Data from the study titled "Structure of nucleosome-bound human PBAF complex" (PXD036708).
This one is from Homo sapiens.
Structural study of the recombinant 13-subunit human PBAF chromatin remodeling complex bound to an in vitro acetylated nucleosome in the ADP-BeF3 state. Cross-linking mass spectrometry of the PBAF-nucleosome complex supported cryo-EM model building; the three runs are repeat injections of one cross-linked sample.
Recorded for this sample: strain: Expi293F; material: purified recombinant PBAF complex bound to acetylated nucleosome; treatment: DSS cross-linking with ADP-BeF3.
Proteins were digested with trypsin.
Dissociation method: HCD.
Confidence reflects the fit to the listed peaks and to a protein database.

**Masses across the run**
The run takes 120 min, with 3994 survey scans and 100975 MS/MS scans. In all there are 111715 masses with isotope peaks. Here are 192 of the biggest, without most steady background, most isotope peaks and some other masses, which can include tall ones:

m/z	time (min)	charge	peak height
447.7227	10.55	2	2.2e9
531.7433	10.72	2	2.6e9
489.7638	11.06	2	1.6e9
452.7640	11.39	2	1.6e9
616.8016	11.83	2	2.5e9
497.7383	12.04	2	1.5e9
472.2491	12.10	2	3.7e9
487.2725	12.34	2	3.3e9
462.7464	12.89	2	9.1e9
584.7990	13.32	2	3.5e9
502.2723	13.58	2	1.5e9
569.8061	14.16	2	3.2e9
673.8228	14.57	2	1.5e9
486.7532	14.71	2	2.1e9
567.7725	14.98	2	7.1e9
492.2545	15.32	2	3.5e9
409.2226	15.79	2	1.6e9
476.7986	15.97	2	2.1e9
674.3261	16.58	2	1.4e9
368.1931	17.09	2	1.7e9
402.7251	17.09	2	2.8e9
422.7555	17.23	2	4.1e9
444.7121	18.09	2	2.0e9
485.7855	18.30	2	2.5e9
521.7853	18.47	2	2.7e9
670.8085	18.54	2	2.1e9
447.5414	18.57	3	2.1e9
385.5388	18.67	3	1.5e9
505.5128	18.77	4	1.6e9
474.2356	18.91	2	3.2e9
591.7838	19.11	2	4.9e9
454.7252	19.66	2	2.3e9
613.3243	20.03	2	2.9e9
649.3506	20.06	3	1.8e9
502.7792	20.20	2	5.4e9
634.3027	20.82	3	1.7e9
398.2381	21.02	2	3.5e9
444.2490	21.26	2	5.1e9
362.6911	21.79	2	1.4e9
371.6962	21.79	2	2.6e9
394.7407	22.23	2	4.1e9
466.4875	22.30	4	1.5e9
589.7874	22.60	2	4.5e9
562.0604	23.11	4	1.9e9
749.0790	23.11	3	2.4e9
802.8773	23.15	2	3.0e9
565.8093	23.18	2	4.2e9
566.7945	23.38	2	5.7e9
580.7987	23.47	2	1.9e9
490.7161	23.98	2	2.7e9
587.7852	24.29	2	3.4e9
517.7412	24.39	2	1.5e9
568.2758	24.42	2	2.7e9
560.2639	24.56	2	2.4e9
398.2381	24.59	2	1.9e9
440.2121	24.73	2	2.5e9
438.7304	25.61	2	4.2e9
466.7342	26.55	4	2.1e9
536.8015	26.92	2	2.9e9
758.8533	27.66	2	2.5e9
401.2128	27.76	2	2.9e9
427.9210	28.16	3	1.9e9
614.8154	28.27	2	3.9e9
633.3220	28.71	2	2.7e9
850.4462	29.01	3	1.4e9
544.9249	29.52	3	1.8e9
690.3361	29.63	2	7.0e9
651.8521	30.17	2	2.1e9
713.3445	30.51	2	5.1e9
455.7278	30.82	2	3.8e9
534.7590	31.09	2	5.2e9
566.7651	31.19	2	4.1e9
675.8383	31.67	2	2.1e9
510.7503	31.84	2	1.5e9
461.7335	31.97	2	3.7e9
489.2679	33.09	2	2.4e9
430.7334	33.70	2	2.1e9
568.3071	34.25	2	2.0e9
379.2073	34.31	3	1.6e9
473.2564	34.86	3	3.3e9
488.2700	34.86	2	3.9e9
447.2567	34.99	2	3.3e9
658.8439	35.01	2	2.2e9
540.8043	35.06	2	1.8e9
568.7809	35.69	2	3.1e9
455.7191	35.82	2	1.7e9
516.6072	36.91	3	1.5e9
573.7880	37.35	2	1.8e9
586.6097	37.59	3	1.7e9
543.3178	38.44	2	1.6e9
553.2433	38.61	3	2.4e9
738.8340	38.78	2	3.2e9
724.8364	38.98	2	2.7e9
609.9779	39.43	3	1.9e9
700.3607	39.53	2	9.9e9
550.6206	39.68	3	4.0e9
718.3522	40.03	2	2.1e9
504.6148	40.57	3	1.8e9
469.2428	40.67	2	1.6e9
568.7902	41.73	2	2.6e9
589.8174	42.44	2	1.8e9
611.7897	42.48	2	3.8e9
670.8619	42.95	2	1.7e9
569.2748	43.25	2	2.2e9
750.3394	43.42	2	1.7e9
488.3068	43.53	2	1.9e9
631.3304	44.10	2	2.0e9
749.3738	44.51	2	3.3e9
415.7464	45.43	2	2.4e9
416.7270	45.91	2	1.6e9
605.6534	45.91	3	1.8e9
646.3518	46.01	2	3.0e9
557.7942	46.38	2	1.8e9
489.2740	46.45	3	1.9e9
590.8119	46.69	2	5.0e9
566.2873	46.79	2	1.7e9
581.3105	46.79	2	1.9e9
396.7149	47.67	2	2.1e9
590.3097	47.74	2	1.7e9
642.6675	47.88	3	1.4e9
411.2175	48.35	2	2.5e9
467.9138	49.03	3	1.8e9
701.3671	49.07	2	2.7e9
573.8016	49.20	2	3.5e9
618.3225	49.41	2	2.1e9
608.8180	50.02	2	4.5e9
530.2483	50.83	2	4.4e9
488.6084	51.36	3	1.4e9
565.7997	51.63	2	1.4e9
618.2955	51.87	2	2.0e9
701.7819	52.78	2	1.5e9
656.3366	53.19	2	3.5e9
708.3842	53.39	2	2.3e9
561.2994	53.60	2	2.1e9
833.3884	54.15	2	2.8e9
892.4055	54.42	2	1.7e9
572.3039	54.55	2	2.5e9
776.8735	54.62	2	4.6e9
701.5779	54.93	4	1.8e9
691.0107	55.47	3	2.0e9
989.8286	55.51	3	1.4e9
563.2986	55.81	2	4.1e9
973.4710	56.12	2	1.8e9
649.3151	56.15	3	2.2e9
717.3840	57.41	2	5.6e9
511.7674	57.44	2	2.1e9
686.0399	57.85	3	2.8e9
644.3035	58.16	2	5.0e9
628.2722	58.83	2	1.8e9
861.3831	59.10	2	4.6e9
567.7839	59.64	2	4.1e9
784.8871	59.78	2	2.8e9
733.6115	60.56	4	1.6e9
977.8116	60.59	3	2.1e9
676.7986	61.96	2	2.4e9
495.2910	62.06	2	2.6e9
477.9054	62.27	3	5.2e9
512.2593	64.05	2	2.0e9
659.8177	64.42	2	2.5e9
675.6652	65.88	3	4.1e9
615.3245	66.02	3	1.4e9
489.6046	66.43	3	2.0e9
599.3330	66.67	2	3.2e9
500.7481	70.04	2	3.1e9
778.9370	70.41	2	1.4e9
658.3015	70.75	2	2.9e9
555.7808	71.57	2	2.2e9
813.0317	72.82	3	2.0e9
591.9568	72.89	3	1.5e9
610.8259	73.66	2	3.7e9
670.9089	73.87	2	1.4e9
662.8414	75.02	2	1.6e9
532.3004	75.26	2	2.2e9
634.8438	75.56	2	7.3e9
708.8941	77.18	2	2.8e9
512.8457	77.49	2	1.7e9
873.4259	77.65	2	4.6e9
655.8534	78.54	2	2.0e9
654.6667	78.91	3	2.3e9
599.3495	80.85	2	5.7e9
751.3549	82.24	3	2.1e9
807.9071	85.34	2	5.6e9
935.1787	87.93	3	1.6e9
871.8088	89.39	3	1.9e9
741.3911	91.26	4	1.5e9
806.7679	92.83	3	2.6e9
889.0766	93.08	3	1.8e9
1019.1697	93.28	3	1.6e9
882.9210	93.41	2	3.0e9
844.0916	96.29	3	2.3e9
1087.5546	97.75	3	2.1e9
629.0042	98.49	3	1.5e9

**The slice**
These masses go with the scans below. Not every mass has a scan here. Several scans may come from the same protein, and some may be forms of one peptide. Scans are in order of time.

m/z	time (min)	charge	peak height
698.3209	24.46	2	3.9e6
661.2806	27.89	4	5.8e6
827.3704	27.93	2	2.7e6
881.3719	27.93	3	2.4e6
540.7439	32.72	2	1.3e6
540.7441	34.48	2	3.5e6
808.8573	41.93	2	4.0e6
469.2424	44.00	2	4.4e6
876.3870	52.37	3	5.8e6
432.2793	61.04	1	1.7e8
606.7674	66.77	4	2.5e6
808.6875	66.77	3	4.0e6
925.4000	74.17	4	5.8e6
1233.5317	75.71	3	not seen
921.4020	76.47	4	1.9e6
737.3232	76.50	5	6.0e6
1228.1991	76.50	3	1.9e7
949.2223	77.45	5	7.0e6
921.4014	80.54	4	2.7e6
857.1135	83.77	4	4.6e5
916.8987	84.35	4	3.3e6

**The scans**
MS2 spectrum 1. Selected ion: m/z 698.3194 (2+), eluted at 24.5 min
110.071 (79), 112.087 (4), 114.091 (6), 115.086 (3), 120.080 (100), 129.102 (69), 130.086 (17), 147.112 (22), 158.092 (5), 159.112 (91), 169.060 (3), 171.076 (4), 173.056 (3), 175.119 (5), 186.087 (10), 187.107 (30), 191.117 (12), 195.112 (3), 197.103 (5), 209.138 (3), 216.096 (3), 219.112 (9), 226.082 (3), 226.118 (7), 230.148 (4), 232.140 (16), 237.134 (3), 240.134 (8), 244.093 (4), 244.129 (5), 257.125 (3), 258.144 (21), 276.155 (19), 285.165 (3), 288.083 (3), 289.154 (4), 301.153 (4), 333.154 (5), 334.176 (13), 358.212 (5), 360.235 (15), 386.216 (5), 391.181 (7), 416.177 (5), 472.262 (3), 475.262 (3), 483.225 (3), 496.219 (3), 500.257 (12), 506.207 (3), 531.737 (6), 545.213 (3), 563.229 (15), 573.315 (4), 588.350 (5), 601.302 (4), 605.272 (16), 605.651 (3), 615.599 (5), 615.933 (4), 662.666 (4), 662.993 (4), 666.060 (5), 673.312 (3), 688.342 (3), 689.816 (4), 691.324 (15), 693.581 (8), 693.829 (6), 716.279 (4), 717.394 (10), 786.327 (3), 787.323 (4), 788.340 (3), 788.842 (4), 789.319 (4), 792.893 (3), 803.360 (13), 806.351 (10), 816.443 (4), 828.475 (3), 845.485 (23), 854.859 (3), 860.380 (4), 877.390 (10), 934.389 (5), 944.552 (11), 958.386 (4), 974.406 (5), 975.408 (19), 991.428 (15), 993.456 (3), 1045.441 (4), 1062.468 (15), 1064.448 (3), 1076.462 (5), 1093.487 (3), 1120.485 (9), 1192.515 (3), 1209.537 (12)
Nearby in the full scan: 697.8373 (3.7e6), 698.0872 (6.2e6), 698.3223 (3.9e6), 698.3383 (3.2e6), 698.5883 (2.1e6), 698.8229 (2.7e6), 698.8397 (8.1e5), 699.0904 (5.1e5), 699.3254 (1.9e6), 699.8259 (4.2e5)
Peptide: SVFANADKGDDEK
Match confidence: 0.99
Annotated peaks:
ion	m/z
F immonium	120.080
a2	159.112
y1-18	129.102
b2	187.107
y1	147.112
y2-18	258.144
y2	276.155
y1-17	130.086
y11^2+	605.272
y9	991.428
y6	691.324
y10	1062.468
y5	563.229
b3	334.176
y11	1209.537
int FA-28	191.117
int AN	186.087
y8	877.390
y7	806.351
int FA	219.112
b11	1120.485
y3	391.181
y10^2+	531.737
int AN-28	158.092
int DK	244.129
y9-17	974.406
int DKGD	416.177
int FAN	333.154
y10-17	1045.441
y7-17	789.319
y9^2+	496.219
int ANA	257.125
y4	506.207
int GDD	288.083
y6-18	673.312
y11-17	1192.515
int GD	173.056
y7-18	788.340

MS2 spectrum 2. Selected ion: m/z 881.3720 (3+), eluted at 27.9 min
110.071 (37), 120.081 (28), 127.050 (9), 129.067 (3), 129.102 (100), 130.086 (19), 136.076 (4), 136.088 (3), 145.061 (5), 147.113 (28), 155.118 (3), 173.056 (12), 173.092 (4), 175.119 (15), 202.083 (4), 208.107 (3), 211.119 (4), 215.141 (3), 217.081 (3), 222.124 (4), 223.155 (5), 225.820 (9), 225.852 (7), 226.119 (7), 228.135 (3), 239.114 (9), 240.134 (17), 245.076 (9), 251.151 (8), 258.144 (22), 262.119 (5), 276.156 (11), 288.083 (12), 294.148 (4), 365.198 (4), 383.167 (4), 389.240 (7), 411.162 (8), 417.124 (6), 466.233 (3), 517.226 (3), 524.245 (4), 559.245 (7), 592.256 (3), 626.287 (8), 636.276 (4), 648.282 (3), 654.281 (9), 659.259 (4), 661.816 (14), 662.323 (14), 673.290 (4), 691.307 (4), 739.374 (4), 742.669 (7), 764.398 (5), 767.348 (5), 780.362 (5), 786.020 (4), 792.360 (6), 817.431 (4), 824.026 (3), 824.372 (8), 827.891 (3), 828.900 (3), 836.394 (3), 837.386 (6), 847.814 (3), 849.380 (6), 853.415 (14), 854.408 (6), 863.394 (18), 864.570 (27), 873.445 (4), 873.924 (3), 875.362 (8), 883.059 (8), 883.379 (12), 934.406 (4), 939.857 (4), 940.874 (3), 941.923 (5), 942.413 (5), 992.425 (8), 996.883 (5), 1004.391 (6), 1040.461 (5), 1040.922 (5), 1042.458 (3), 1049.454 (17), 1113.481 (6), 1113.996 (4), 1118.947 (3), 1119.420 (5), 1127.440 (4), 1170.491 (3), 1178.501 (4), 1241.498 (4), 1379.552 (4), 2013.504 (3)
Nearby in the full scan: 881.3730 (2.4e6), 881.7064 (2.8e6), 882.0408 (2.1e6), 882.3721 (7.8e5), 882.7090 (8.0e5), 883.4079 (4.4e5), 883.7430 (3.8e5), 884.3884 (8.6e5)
Peptide: GDDEKNTDNSEDSRAEDNFNLEK
Match confidence: 0.99
Annotated peaks:
ion	m/z
y1-18	129.102
F immonium	120.081
y1	147.113
y2-18	258.144
y1-17	130.086
y18^2+	1049.454
y11^2+ M+1	662.323
y11^2+	661.816
b3	288.083
b2	173.056
y2	276.156
y17^2+	992.425
precursor-18^3+	875.362
y3	389.240
y19^2+	1113.481
b4	417.124
y6	764.398
a2	145.061
b18^2+	996.883
y18-18^2+	1040.461
y18-17^2+	1040.922
y16^2+	941.923
b17^2+	939.857
b20^2+	1127.440
b6	659.259
b20-17^2+	1118.947
y21^3+	824.026

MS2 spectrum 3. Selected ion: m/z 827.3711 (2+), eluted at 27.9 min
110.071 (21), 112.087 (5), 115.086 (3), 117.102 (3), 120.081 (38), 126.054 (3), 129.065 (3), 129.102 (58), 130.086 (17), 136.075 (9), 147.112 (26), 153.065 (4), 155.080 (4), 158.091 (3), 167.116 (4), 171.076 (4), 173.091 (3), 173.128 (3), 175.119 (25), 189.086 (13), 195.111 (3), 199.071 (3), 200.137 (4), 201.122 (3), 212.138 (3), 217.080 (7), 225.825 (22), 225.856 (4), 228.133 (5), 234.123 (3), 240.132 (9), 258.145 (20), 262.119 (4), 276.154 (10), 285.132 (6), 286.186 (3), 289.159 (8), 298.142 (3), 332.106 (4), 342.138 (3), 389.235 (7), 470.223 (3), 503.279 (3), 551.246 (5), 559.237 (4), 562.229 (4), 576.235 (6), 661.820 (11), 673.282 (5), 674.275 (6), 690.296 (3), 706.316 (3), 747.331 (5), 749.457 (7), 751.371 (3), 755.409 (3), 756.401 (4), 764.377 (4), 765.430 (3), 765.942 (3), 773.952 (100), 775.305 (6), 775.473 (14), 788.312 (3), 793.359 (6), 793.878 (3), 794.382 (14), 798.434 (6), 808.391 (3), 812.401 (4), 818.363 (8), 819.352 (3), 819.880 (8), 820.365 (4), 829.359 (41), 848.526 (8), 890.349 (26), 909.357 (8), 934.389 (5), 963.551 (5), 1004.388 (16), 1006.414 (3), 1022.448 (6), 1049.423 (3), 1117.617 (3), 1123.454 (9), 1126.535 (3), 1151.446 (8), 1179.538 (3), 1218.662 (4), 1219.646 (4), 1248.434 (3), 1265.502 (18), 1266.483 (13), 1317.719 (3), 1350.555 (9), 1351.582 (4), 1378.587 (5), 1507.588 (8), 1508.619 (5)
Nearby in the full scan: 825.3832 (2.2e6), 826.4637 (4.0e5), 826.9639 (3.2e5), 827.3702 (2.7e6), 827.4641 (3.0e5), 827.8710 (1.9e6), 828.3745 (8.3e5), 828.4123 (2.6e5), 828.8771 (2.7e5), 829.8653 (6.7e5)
Against scan 2, this peptide measures about 988.37 Da lighter. The two peak together, so the shorter may have broken off the longer in the ion source. Recurring here: scan 2's y1, y2, y3 and y11^2+.
Peptide: SEDSRAEDNFNLEK
Match confidence: 0.99
Annotated peaks:
ion	m/z
y1-18	129.102
F immonium	120.081
y1	147.112
b8	890.349
y2-18	258.145
b11	1265.502
y1-17	130.086
b9	1004.388
a2	189.086
y11^2+	661.820
y2	276.154
a10	1123.454
b10	1151.446
precursor-18^2+	818.363
b2	217.080
y3	389.235
b10^2+	576.235
R-17 immonium	112.087
b12	1378.587
b3	332.106
b2-18	199.071
y4	503.279

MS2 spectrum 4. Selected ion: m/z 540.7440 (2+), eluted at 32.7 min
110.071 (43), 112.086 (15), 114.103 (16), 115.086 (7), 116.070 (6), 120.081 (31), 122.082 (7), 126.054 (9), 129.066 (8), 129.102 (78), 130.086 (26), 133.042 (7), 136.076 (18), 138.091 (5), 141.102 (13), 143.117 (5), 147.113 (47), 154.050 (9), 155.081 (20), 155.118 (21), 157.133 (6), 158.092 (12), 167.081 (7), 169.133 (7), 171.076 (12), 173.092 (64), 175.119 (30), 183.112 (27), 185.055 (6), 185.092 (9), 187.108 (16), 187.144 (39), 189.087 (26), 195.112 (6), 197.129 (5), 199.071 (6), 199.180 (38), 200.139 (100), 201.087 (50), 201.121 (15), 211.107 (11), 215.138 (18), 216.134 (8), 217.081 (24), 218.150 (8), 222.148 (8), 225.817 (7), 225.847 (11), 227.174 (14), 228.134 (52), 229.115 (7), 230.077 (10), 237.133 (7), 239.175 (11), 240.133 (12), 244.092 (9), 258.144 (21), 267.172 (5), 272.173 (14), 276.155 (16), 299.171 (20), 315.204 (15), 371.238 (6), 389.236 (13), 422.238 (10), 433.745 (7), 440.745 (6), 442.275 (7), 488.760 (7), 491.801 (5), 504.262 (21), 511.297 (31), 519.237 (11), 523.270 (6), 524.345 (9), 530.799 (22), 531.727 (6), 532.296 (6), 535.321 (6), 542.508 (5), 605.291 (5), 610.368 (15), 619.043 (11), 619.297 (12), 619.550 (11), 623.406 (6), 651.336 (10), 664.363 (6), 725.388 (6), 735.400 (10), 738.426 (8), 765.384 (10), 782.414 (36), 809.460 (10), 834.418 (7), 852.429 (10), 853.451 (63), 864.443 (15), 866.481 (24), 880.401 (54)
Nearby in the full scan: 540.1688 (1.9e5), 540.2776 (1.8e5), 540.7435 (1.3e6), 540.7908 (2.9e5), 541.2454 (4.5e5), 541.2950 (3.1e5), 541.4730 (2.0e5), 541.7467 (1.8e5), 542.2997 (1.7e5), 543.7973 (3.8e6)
Against scan 3, this peptide measures about 573.25 Da lighter. Shared peaks include that scan's y1, y2 and y3.
Peptide: AEDNFN[Deamidated]LEK
Match confidence: 0.98
Annotated peaks:
ion	m/z
y1-18	129.102
a2	173.092
y7	880.401
b2	201.087
y1	147.113
F immonium	120.081
y1-17	130.086
y4	504.262
y2-18	258.144
y2	276.155
y3	389.236
y5	651.336
y6	765.384

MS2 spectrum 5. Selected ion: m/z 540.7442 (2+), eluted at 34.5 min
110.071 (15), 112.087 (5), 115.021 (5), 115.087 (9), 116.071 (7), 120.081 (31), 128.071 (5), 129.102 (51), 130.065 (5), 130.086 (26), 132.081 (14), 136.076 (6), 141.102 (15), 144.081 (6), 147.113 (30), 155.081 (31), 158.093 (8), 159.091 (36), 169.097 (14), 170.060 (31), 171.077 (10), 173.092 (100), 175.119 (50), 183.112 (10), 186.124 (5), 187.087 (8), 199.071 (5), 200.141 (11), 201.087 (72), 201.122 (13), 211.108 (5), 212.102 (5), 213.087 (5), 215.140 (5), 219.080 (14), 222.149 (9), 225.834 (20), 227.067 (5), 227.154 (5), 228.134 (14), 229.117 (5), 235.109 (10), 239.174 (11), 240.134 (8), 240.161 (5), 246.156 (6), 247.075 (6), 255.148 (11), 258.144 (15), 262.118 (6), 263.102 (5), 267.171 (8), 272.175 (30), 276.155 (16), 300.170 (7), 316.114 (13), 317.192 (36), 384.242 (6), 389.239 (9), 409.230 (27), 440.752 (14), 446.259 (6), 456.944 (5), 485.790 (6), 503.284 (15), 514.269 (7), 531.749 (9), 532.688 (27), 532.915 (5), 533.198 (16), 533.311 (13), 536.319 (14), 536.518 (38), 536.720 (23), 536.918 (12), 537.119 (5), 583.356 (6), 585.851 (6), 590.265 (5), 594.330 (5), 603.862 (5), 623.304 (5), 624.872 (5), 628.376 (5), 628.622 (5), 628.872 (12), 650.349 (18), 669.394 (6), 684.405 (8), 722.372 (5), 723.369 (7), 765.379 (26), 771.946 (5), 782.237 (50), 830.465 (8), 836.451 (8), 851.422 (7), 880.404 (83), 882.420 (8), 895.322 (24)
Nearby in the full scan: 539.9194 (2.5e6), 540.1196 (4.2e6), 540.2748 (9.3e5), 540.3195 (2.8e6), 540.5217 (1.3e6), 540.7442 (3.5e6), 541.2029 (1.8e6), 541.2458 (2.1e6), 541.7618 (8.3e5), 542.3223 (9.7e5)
Same precursor as scan 4, but 2 min later. A modification may sit on another residue here, which would move the fragments between the two sites. The peaks in common include scan 4's b2, y1, y2, y3, y6 and y7.
Peptide: AEDN[Deamidated]FNLEK
Match confidence: 0.99
Annotated peaks:
ion	m/z
a2	173.092
y7	880.404
b2	201.087
y1-18	129.102
F immonium	120.081
y1	147.113
y1-17	130.086
y6	765.379
y5	650.349
y2	276.155
y4	503.284
y2-18	258.144
b3	316.114
y3	389.239

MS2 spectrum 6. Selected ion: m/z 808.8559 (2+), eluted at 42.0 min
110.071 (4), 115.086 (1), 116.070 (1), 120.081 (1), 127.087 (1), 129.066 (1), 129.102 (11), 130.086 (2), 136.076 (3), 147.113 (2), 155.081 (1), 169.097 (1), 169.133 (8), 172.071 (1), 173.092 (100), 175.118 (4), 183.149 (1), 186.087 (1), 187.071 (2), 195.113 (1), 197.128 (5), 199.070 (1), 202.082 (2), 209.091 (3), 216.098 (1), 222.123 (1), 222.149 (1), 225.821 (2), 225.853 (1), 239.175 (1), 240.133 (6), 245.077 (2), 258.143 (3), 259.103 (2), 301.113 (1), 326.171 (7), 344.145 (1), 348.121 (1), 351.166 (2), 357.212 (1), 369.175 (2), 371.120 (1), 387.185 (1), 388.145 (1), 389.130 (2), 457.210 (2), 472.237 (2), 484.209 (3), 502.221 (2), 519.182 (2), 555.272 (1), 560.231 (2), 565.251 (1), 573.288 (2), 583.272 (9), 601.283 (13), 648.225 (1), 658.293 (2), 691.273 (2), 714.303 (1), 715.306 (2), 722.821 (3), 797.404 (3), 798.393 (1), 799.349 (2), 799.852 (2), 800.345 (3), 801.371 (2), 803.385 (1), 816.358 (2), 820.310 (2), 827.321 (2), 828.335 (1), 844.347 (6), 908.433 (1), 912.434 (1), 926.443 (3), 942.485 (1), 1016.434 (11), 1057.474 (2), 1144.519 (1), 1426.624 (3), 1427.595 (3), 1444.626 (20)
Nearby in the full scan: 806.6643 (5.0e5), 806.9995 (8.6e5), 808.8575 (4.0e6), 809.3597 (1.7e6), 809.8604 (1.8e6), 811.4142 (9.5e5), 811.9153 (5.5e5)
Peptide: EKEDVPVEMSNGEPG
Match confidence: 0.99
Annotated peaks:
ion	m/z
y2	173.092
b13	1444.626
b5	601.283
y10	1016.434
b5-18	583.272
int VP-28	169.133
int PVE	326.171
b2-18	240.133
int VP	197.128
b2	258.143
b13^2+	722.821
b8	926.443
b13-17	1427.595
b13-18	1426.624
b7	797.404
b4-18	484.209
precursor-17^2+	800.345
int ED	245.077
b9	1057.474
precursor-18^2+	799.852
b3-18	369.175
a5	573.288
b4	502.221
int PVEM	457.210
int SN	202.082
int SNG	259.103
b12^2+	658.293
y8	820.310
int GE	187.071
int KEDV	472.237
y6	560.231
y7	691.273
int NGE	301.113
int SNGE	388.145
b8-18	908.433
int NG	172.071
b13-17^2+	714.303
b3	387.185
b10	1144.519
int EMS	348.121
int EDV	344.145
y2-18	155.081

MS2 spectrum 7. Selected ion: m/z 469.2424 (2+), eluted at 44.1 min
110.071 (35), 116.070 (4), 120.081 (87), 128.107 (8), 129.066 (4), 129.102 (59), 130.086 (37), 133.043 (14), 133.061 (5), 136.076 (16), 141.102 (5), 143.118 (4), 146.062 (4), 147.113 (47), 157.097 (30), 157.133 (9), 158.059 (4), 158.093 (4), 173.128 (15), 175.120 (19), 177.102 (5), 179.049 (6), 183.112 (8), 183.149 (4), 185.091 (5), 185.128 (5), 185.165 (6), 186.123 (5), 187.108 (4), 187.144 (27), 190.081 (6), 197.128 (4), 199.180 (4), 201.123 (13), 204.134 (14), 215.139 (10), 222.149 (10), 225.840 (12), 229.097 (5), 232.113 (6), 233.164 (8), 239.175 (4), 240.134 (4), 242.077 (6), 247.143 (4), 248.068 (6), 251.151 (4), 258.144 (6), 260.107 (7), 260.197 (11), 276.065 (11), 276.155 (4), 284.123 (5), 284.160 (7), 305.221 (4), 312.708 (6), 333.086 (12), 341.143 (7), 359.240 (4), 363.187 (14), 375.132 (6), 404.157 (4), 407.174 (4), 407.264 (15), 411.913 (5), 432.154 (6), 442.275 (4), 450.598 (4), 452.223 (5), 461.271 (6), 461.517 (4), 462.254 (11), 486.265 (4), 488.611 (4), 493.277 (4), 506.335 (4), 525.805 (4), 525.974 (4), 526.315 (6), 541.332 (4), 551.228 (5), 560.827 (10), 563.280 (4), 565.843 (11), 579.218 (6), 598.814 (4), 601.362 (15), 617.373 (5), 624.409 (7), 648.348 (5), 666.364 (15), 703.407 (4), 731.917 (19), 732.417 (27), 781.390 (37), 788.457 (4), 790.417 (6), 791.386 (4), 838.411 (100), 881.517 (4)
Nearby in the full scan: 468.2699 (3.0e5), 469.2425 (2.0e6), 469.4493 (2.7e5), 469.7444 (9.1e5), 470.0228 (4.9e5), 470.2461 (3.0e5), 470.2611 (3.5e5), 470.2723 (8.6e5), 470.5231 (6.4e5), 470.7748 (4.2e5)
Peptide: VGDC[Carbamidomethyl]VFIK
Match confidence: 0.99
Annotated peaks:
ion	m/z
y7	838.411
F immonium	120.081
a2	129.102
y1	147.113
y6	781.390
y1-17	130.086
b2	157.097
y3	407.264
y5	666.364
C(cam) immonium	133.043
int GDC[Carbamidomethyl]	333.086
y2	260.197
int DC[Carbamidomethyl]	276.065
int C[Carbamidomethyl]V	260.107
b4	432.154
int C[Carbamidomethyl]V-28	232.113
int DC[Carbamidomethyl]-28	248.068
int DC[Carbamidomethyl]V	375.132
int VF	247.143
a4	404.157
int C[Carbamidomethyl]VF	407.174
y4	506.335

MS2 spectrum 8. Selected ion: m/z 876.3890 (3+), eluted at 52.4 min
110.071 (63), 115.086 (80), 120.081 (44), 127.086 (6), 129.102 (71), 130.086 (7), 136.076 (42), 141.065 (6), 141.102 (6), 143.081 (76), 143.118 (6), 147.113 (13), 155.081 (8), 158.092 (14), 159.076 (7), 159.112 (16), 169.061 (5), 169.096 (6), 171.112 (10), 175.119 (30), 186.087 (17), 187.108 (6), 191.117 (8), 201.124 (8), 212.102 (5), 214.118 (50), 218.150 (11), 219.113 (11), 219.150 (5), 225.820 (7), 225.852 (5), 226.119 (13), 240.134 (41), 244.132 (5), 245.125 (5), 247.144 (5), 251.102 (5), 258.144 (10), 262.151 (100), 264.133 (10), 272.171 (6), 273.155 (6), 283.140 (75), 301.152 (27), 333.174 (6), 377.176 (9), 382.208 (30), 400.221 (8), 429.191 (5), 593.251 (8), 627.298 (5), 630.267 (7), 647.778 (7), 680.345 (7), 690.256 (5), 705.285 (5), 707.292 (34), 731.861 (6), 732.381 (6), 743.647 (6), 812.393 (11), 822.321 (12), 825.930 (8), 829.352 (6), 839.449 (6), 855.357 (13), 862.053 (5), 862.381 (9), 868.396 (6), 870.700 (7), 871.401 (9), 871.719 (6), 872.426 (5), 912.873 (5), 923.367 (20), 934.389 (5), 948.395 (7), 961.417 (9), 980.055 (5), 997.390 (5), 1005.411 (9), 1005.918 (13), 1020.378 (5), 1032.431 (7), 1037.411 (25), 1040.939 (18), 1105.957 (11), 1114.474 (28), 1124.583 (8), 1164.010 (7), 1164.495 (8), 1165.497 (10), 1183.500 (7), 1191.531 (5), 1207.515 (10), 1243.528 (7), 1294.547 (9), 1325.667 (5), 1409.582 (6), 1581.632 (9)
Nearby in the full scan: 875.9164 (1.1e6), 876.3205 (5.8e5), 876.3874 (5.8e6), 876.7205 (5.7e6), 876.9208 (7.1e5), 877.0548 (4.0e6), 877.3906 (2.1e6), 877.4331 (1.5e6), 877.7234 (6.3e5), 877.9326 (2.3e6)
Peptide: [Carbamyl]-VASVFANADKGDDEKNTDNSEDSR
Match confidence: 0.90
Annotated peaks:
ion	m/z
y2	262.151
a1	115.086
b1	143.081
b3-18	283.140
b2	214.118
F immonium	120.081
int EK-18	240.134
y6	707.292
b4-18	382.208
y1	175.119
y20^2+	1114.474
b3	301.152
y9	1037.411
y8	923.367
y19^2+	1040.939
int AN	186.087
int SV-28	159.112
y1-17	158.092
y15^2+	855.357
y18^2+ M+1	1005.918
y7	822.321
y20-17^2+	1105.957
int FA	219.113
int EK	258.144
y22^2+	1207.515
y10	1165.497
y14	1581.632
y18^2+	1005.411
y11	1294.547
y3	377.176
b4	400.221
int FA-28	191.117
y5	593.251
precursor-17^3+	870.700
int AS	159.076
b22^2+	1183.500
y11^2+	647.778
y17^2+	948.395
y19-17^2+	1032.431
y21^2+	1164.010
int SV-18	169.096
int AS-18	141.065
int SV	187.108
a3	273.155
y12	1409.582
y6-17	690.256
y2-17	245.125
int VF-28	219.150
y16^2+	912.873
y12^2+	705.285
y9-17	1020.378
int VF	247.144

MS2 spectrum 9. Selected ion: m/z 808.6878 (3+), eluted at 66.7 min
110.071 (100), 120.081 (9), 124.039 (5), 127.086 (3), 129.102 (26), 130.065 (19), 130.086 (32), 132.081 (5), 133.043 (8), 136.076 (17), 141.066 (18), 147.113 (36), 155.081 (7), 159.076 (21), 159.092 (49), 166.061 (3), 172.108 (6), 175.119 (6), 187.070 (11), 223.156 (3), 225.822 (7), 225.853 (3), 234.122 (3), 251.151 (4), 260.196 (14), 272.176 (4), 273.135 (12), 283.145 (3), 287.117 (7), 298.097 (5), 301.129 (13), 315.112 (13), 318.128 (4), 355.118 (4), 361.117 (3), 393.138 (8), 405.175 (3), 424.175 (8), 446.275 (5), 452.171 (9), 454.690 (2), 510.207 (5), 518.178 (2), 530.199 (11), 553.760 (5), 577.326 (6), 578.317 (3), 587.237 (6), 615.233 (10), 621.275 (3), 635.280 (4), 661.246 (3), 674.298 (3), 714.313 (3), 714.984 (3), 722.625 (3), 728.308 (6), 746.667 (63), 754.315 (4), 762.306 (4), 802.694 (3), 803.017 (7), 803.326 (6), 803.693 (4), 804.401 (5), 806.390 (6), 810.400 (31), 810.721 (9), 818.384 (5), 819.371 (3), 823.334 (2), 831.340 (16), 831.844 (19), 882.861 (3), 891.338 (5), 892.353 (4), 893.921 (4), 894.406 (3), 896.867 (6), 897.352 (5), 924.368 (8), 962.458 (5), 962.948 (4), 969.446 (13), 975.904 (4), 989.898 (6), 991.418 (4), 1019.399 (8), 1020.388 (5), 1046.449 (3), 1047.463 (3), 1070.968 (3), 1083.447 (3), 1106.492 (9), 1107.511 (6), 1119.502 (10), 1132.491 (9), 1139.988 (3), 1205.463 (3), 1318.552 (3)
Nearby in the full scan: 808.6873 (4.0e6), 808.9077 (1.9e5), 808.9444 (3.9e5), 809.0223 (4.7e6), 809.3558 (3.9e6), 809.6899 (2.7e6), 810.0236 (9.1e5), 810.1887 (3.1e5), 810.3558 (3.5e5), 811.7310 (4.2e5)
Peptide: GEPGC[Carbamidomethyl]HYFEQLHYNDMWLK
Match confidence: 0.99
Annotated peaks:
ion	m/z
H immonium	110.071
y17^3+	746.667
W immonium	159.092
y1	147.113
y1-17	130.086
y1-18	129.102
a2	159.076
Y immonium	136.076
y2	260.196
int HY	301.129
int PGC[Carbamidomethyl]	315.112
y7	969.446
int HY-28	273.135
b9-18^2+	530.199
b2	187.070
int PGC[Carbamidomethyl]HY	615.233
y17^2+	1119.502
int PGC[Carbamidomethyl]H	452.171
F immonium	120.081
y8	1106.492
C(cam) immonium	133.043
int YND	393.138
b15^2+	924.368
int PG	155.081
precursor-17^3+	803.017
b16^2+	989.898
y4	577.326
b12^2+	728.308
y6	806.390
y14^2+	962.458
y8^2+	553.760
int C[Carbamidomethyl]H	298.097
y3	446.275
int PGC[Carbamidomethyl]HYF	762.306
int LH	251.151
y13^2+	893.921
int GC[Carbamidomethyl]H	355.118
int MW	318.128
b11	1318.552
int NDM	361.117
y16^2+	1070.968
precursor-18^3+	802.694
b10	1205.463
y16^3+	714.313
int PG-28	127.086
int LH-28	223.156
int FEQ	405.175
int GC[Carbamidomethyl]HY	518.178

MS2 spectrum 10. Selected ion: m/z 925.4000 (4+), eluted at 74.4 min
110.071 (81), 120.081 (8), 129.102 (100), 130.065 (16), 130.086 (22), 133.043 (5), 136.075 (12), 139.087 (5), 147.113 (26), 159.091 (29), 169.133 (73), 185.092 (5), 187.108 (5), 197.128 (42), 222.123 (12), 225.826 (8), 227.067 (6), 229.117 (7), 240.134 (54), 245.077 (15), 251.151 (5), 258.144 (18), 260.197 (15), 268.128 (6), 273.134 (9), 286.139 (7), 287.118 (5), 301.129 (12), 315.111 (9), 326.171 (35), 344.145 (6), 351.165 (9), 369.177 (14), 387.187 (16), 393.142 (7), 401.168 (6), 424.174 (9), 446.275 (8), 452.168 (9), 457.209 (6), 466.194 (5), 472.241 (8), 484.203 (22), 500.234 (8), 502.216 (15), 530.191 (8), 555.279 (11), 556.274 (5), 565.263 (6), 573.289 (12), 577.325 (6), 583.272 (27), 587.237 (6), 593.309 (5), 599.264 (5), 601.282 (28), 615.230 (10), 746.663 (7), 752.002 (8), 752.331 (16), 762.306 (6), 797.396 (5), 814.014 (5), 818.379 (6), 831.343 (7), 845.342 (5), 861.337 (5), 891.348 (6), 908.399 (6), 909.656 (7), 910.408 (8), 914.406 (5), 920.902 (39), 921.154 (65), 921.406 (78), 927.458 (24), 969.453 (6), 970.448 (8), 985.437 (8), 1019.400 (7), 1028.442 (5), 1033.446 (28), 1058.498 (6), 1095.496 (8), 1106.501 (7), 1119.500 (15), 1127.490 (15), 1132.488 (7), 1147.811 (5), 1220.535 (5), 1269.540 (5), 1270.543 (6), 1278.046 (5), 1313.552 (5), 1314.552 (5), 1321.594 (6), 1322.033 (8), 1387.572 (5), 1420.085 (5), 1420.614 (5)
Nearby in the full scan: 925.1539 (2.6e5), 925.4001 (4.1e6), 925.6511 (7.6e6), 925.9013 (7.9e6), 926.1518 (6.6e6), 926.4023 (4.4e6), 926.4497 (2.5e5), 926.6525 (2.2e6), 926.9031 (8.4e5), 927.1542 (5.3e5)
Relative to scan 9, the neutral mass is about 1274.53 Da heavier. Recurring here: scan 9's y1, y2, y3, y4, y7, y8, y17^2+ and y17^3+.
Peptide: EKEDVPVEM[Oxidation]SN[Deamidated]GEPGC[Carbamidomethyl]HYFEQLHYNDMWLK
Match confidence: 0.55
Next best: EKEDVPVEMSN[Deamidated]GEPGC[Carbamidomethyl]HYFEQLHYNDM[Oxidation]WLK, probability 0.30; something else, probability 0.15
Too few site-determining ions to place the modification firmly.
Annotated peaks under the best match:
ion	m/z
y1-18	129.102
H immonium	110.071
precursor-17^4+ M+1	921.406
int VP-28	169.133
precursor-17^4+	921.154
b2-18	240.134
int VP	197.128
precursor-18^4+	920.902
int PVE	326.171
W immonium	159.091
y25^3+	1033.446
b5	601.282
b5-18	583.272
y1	147.113
y1-17	130.086
b4-18	484.203
b2	258.144
b3	387.187
int ED	245.077
b4	502.216
y2	260.197
y17^2+	1119.500
b3-18	369.177
Y immonium	136.075
int HY	301.129
a5	573.289
int PGC[Carbamidomethyl]HY	615.230
int PGC[Carbamidomethyl]	315.111
int HY-28	273.134
int PGC[Carbamidomethyl]H	452.168
int KEDV	472.241
F immonium	120.081
y3	446.275
y17^3+	746.663
int VE	229.117
y8	1106.501
int YND	393.142
y4	577.325
int EDV	344.145
y7	969.453
int PGC[Carbamidomethyl]HYF	762.306
int ED-18	227.067
b12-18	1314.552
C(cam) immonium	133.043
b7	797.396
b3-18^2+	185.092
y21^2+	1313.552
int LH	251.151
y28^3+	1147.811

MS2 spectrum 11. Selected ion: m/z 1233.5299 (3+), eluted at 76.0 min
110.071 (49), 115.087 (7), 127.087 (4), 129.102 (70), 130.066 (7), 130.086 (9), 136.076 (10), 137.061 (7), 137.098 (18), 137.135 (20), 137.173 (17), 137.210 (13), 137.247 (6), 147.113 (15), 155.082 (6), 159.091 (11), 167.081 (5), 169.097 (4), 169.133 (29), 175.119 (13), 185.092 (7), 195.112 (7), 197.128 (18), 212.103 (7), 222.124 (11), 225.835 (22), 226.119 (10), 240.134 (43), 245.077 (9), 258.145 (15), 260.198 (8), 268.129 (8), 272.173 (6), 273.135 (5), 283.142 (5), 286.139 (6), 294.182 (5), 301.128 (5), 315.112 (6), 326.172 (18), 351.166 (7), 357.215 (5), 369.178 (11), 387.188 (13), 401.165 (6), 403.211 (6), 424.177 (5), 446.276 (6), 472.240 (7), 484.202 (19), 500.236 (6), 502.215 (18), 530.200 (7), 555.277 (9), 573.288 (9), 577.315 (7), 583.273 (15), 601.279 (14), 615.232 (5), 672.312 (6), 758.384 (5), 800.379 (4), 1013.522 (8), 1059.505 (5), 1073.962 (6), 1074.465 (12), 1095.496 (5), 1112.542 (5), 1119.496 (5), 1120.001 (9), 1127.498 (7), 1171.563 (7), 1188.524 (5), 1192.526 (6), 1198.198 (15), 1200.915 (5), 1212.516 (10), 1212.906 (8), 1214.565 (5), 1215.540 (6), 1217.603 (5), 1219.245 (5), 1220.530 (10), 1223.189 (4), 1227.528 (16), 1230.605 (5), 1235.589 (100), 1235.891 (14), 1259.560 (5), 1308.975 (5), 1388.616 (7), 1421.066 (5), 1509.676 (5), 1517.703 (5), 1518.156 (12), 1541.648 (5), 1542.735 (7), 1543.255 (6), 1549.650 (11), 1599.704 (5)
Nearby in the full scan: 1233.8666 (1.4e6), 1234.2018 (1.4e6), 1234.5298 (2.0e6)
Compared with scan 9, the neutral mass is about 1274.53 Da heavier. Shared peaks include scan 9's y1, y2 and y3.
Peptide: EKEDVPVEMSN[Deamidated]GEPGC[Carbamidomethyl]HYFEQLHYNDM[Oxidation]WLK
Match confidence: 0.60
Next best: EKEDVPVEM[Oxidation]SN[Deamidated]GEPGC[Carbamidomethyl]HYFEQLHYNDMWLK, probability 0.10; EKEDVPVEMSN[Deamidated]GEP[Oxidation]GC[Carbamidomethyl]HYFEQLHYNDMWLK, probability 0.10; something else, probability 0.20
Too few site-determining ions to place the modification firmly.
Annotated peaks under the best match:
ion	m/z
y9	1235.589
y1-18	129.102
H immonium	110.071
b2-18	240.134
b4-18	484.202
int PVE	326.172
b4	502.215
precursor-18^3+	1227.528
y1	147.113
b2	258.145
b5-18	583.273
b5	601.279
b3	387.188
W immonium	159.091
b3-18	369.178
y25^2+	1549.650
y19^2+	1220.530
Y immonium	136.076
y1-17	130.086
a5	573.288
y2	260.198
int KEDV	472.240
int HYND	530.200
y17^2+	1127.498
b3-18^2+	185.092
y3	446.276
int PGC[Carbamidomethyl]	315.112
int PGC[Carbamidomethyl]HY	615.232
y17-64^2+	1095.496
b11	1259.560
y19-64^2+	1188.524
y6-64	758.384

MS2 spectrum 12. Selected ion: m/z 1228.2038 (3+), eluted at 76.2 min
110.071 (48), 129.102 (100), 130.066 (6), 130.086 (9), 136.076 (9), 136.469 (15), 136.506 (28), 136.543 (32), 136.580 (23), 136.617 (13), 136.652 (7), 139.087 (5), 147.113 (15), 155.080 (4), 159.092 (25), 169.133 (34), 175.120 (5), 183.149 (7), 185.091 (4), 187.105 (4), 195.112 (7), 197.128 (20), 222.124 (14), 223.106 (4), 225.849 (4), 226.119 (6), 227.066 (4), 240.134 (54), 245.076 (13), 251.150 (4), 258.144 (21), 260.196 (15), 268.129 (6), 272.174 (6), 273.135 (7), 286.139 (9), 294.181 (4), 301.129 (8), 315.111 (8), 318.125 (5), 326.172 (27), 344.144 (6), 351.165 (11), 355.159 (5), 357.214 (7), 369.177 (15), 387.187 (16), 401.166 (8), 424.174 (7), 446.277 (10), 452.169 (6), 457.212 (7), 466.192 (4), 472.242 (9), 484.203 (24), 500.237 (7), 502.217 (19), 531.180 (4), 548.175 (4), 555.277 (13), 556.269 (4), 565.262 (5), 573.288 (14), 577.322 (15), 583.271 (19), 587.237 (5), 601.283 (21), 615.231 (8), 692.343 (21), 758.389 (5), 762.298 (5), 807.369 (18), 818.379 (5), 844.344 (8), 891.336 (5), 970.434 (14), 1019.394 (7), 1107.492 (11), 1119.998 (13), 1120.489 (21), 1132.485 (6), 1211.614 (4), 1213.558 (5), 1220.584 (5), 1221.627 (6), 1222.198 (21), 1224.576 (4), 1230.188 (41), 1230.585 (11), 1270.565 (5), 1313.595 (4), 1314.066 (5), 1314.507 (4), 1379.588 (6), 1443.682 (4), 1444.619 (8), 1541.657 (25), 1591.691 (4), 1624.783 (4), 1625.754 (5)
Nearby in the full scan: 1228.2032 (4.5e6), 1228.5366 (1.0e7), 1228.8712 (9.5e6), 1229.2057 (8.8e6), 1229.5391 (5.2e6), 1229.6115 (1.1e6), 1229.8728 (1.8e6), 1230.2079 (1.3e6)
Compared with scan 9, this peptide measures about 1258.55 Da heavier. Recurring here: that scan's y1, y2, y3 and y4.
Peptide: EKEDVPVEMSNGEPGC[Carbamidomethyl]HYFEQLHYN[Deamidated]DMWLK
Match confidence: 0.98
Annotated peaks:
ion	m/z
y1-18	129.102
b2-18	240.134
H immonium	110.071
int PVE	326.172
W immonium	159.092
b4-18	484.203
precursor-18^3+	1222.198
b2	258.144
y5	692.343
b5	601.283
b4	502.217
b5-18	583.271
y6	807.369
b3	387.187
b3-18	369.177
y1	147.113
y4	577.322
y2	260.196
a5	573.288
y7	970.434
y17^2+	1119.998
y8	1107.492
y3	446.277
int KEDV	472.242
y1-17	130.086
Y immonium	136.076
b13	1444.619
int PGC[Carbamidomethyl]	315.111
int PGC[Carbamidomethyl]HY	615.231
int PVEM	457.212
int PGC[Carbamidomethyl]H	452.169
int EDV	344.144
int PGC[Carbamidomethyl]HYF	762.298
y9	1220.584
int HYN[Deamidated]D	531.180
b3-18^2+	185.091

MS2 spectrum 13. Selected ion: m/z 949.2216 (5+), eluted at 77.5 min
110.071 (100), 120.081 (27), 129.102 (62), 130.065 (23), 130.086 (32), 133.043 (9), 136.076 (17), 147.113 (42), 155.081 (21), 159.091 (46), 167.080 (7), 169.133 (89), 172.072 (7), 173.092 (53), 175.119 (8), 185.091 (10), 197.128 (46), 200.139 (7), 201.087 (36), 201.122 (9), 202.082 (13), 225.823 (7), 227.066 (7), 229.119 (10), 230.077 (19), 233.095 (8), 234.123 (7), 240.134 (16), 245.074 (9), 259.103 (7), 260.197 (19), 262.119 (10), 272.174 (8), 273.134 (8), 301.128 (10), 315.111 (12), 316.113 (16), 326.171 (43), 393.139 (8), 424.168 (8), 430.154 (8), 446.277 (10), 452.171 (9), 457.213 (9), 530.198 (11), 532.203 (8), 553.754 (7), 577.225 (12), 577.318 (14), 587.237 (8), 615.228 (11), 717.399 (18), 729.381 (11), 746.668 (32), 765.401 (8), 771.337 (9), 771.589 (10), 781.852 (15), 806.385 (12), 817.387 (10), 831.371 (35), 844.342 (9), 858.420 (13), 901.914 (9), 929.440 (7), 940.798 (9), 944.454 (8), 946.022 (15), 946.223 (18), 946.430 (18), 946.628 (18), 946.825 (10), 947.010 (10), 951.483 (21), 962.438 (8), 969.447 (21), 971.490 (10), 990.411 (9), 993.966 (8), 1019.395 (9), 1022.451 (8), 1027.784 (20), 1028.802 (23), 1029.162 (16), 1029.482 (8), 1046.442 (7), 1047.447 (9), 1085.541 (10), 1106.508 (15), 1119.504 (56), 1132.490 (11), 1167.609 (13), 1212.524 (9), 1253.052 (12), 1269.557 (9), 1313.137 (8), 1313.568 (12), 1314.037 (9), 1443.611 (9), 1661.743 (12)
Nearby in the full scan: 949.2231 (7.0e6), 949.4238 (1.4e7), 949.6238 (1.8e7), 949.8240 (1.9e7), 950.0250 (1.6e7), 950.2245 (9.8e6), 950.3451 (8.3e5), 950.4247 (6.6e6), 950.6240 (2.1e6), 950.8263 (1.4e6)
Against scan 9, this peptide measures about 2318.03 Da heavier. Recurring here: that scan's y4, y6, y7, y8, y8^2+, y14^2+, y17^2+ and y17^3+.
Peptide: AEDNFNLEKEKEDVPVEMSNGEPGC[Carbamidomethyl]HYFEQLHYNDMWLK
Match confidence: 0.99
Annotated peaks:
ion	m/z
H immonium	110.071
int VP-28	169.133
y1-18	129.102
y17^2+	1119.504
a2	173.092
W immonium	159.091
int VP	197.128
int PVE	326.171
y1	147.113
b2	201.087
b14^2+	831.371
y1-17	130.086
y17^3+	746.668
F immonium	120.081
int PG	155.081
y7	969.447
y25^3+	1027.784
y2	260.197
int DN	230.077
Y immonium	136.076
b3	316.113
y8	1106.508
b13^2+	781.852
y4	577.318
int SN	202.082
y32^3+	1313.568
y6	806.385
b14	1661.743
int PGC[Carbamidomethyl]	315.111
b5	577.225
b22^2+	1253.052
b29^3+	1132.490
int HYND	530.198
int HY	301.128
int NF	262.119
int VE	229.119
y3	446.277
int VE-28	201.122
int PGC[Carbamidomethyl]H	452.171
y19^2+	1212.524
int ED	245.074
int PVEM	457.213
C(cam) immonium	133.043
y20^2+	1269.557
int YND	393.139
y14^2+	962.438
b4	430.154
b17^2+	993.966
int HY-28	273.134
b16^2+	929.440
y8^2+	553.754
int ED-18	227.066
int NG	172.072
int SNG	259.103
int NF-28	234.123

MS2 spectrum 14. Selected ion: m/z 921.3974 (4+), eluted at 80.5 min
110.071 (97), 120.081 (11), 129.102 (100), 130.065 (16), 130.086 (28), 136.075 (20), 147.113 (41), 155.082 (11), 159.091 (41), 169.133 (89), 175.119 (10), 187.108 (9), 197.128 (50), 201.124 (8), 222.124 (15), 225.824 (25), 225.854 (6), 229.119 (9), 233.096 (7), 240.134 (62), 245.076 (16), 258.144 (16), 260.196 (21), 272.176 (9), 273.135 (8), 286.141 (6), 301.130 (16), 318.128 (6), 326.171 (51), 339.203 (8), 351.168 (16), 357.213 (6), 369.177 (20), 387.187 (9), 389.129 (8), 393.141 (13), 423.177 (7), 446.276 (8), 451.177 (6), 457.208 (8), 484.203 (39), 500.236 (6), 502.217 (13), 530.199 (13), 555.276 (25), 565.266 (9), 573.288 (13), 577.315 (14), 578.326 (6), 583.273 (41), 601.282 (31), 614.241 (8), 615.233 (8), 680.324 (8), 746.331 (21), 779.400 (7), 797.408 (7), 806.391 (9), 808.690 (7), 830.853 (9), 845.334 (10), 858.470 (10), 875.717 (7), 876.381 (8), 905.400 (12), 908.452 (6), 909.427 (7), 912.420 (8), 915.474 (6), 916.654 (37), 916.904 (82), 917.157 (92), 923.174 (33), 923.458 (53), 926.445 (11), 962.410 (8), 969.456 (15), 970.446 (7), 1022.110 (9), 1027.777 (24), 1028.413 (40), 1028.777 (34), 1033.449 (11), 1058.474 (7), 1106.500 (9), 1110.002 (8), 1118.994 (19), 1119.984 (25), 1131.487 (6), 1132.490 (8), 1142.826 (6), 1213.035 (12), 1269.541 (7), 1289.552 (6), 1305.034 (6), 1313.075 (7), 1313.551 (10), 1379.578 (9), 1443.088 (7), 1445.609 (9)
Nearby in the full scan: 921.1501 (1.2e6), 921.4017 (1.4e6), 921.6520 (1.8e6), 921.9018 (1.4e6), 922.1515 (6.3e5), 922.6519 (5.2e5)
Same neutral mass as scan 12, in a different charge state, but 4 min later. A modification may sit on another residue here, which would move the fragments between the two sites. The peaks in common include scan 12's b2, b3, b4, b5, y1, y2, y3 and y4.
Peptide: EKEDVPVEMSN[Deamidated]GEPGC[Carbamidomethyl]HYFEQLHYNDMWLK
Match confidence: 0.80
Next best: EKEDVPVEMSNGEPGC[Carbamidomethyl]HYFEQ[Deamidated]LHYNDMWLK, probability 0.15
Too few site-determining ions to place the modification firmly.
Annotated peaks under the best match:
ion	m/z
y1-18	129.102
H immonium	110.071
precursor-17^4+	917.157
int VP-28	169.133
precursor-18^4+	916.904
b2-18	240.134
int PVE	326.171
int VP	197.128
y1	147.113
W immonium	159.091
b5-18	583.273
b4-18	484.203
b5	601.282
y1-17	130.086
y2	260.196
b3-18	369.177
Y immonium	136.075
b2	258.144
int ED	245.076
int HY	301.130
y7	969.456
y4	577.315
b4	502.217
int YND	393.141
a5	573.288
int HYND	530.199
b23^3+	905.400
y15-18^2+	1033.449
b8	926.445
F immonium	120.081
int PG	155.082
y21^2+	1313.551
y8	1106.500
y6	806.391
b3	387.187
int VE	229.119
b13	1445.609
int VE-28	201.124
int PVEM	457.208
int PGC[Carbamidomethyl]HY	615.233
int SN[Deamidated]GE	389.129
int HY-28	273.135
b6-18	680.324
y3	446.276
b7	797.408
b8-17	909.427
b7-18	779.400
y19^3+	808.690
int MW	318.128
b8-18	908.452
y21-17^2+	1305.034

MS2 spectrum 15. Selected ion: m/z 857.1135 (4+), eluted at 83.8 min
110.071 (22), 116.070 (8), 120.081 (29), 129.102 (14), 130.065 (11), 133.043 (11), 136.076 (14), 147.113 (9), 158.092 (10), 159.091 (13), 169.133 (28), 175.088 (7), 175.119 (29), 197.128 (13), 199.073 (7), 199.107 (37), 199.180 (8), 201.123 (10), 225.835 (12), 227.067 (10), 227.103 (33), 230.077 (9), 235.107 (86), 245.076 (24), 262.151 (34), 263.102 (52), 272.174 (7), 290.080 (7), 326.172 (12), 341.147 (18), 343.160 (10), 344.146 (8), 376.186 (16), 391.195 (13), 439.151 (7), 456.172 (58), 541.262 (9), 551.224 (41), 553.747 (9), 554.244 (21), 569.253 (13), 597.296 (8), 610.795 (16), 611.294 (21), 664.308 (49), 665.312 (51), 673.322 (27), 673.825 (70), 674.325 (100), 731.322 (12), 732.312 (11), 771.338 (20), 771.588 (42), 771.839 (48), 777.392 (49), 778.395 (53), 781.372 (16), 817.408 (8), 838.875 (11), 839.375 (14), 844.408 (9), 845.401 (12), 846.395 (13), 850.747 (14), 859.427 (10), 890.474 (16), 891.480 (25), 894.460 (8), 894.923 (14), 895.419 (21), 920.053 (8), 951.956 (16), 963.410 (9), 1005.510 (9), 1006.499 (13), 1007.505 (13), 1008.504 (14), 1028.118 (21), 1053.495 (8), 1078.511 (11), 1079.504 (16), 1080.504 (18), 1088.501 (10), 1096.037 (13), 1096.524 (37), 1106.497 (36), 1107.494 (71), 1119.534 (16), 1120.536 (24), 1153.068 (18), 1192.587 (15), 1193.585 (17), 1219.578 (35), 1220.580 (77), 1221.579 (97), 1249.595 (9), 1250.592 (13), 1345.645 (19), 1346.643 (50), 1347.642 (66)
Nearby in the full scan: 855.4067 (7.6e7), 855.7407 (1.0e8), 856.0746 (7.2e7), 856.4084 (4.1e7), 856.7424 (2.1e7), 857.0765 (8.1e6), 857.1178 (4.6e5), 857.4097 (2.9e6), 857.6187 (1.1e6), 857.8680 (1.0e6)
Relative to scan 9, the neutral mass is about 1001.38 Da heavier. Shared peaks include scan 9's y1, y8 and y8^2+.
Peptide: EDVPVEMSN[Deamidated]GEPGC[Carbamidomethyl]HYFEQLHYNDMWLK
Match confidence: 0.60
Next best: something else, probability 0.40
Annotated peaks:
ion	m/z
y10^2+	674.325
y10	1347.642
y10-18^2+	665.312
y8	1106.497
y9	1219.578
F immonium	120.081
b2	245.076
H immonium	110.071
y25^3+	1028.118
Y immonium	136.076
y1-18	129.102
W immonium	159.091
C(cam) immonium	133.043
y8-18	1088.501
b2-18	227.067
y1	147.113
y8^2+	553.747
b3	344.146

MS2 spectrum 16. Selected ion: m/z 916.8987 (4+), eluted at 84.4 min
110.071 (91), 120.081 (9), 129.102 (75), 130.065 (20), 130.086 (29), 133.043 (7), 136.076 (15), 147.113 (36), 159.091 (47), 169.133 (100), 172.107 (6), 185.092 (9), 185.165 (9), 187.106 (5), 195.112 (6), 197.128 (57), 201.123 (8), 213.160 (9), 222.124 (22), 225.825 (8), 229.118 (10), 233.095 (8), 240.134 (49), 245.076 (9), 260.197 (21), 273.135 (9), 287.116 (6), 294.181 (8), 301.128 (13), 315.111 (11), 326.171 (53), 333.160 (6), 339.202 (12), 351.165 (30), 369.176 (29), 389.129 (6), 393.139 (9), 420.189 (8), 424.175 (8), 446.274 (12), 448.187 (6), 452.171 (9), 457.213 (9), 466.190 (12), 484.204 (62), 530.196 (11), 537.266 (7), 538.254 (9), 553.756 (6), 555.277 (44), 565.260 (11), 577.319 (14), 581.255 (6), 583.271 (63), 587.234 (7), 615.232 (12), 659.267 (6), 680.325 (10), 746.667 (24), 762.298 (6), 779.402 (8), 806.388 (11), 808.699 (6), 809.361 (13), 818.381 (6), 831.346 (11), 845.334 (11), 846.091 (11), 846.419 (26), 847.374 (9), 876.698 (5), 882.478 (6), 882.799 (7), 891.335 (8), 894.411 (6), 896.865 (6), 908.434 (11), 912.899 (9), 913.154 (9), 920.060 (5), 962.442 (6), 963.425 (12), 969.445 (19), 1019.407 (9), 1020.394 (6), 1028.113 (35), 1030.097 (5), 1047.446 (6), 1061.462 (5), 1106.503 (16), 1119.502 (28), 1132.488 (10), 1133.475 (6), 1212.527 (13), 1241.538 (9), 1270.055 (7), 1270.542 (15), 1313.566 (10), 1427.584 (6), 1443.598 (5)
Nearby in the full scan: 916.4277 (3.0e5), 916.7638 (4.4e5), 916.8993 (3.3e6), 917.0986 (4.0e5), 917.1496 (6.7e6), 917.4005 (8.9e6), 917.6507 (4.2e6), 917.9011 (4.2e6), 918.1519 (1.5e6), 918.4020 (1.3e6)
Peptide: EKEDVPVEMSN[Ammonia-loss]GEPGC[Carbamidomethyl]HYFEQLHYNDMWLK
Match confidence: 0.40
Next best: something else, probability 0.60
Annotated peaks:
ion	m/z
int VP-28	169.133
H immonium	110.071
y1-18	129.102
b5-18	583.271
b4-18	484.204
int VP	197.128
int PVE	326.171
b2-18	240.134
W immonium	159.091
y1	147.113
y1-17	130.086
b3-18	369.176
y17^2+	1119.502
y17^3+	746.667
y2	260.197
y7	969.445
y8	1106.503
Y immonium	136.076
y4	577.319
int HY	301.128
y19^2+	1212.527
y3	446.274
int PGC[Carbamidomethyl]HY	615.232
int HYND	530.196
b8-18	908.434
int PGC[Carbamidomethyl]	315.111
y6	806.388
int VE	229.118
b6-18	680.325
F immonium	120.081
int ED	245.076
b3-18^2+	185.092
int YND	393.139
int PVEM	457.213
b11	1241.538
int PGC[Carbamidomethyl]H	452.171
int HY-28	273.135
int VE-28	201.123
b7-18	779.402
C(cam) immonium	133.043
b13	1427.584
y19^3+	808.699
y8^2+	553.756
y14^2+	962.442
int PGC[Carbamidomethyl]HYF	762.298
b26^3+	1030.097

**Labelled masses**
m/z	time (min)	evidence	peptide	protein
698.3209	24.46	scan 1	SVFANADKGDDEK	PBRM1
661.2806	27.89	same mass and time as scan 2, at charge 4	GDDEKNTDNSEDSRAEDNFNLEK	PBRM1
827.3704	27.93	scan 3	SEDSRAEDNFNLEK	PBRM1
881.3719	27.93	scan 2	GDDEKNTDNSEDSRAEDNFNLEK	PBRM1
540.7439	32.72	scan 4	AEDNFN[Deamidated]LEK	PBRM1
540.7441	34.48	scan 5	AEDN[Deamidated]FNLEK	PBRM1
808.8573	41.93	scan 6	EKEDVPVEMSNGEPG	PBRM1
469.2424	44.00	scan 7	VGDC[Carbamidomethyl]VFIK	PBRM1
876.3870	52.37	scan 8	[Carbamyl]-VASVFANADKGDDEKNTDNSEDSR	PBRM1
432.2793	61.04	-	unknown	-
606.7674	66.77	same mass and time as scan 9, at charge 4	GEPGC[Carbamidomethyl]HYFEQLHYNDMWLK	PBRM1
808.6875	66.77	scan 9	GEPGC[Carbamidomethyl]HYFEQLHYNDMWLK	PBRM1
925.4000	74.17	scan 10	EKEDVPVEM[Oxidation]SN[Deamidated]GEPGC[Carbamidomethyl]HYFEQLHYNDMWLK (site uncertain)	PBRM1
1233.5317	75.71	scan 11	EKEDVPVEMSN[Deamidated]GEPGC[Carbamidomethyl]HYFEQLHYNDM[Oxidation]WLK (site uncertain)	PBRM1
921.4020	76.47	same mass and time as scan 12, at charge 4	EKEDVPVEMSNGEPGC[Carbamidomethyl]HYFEQLHYN[Deamidated]DMWLK	PBRM1
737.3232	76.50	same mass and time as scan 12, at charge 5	EKEDVPVEMSNGEPGC[Carbamidomethyl]HYFEQLHYN[Deamidated]DMWLK	PBRM1
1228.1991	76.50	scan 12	EKEDVPVEMSNGEPGC[Carbamidomethyl]HYFEQLHYN[Deamidated]DMWLK	PBRM1
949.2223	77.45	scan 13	AEDNFNLEKEKEDVPVEMSNGEPGC[Carbamidomethyl]HYFEQLHYNDMWLK	PBRM1
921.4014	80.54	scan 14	EKEDVPVEMSN[Deamidated]GEPGC[Carbamidomethyl]HYFEQLHYNDMWLK (site uncertain)	PBRM1
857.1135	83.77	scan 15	EDVPVEMSN[Deamidated]GEPGC[Carbamidomethyl]HYFEQLHYNDMWLK (uncertain)	PBRM1, if the peptide is right
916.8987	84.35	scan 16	EKEDVPVEMSN[Ammonia-loss]GEPGC[Carbamidomethyl]HYFEQLHYNDMWLK (only a guess)	PBRM1, if the peptide is right

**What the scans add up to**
- Scans 1, 2, 3, 4, 5, 6, 7, 8, 9, 10, 11, 12, 13 and 14: 10 peptides of Protein polybromo-1 (PBRM1, Q86U86). These scans cover residues 1097-1167 of its 1689 residues. Scans 15 and 16 may belong here too.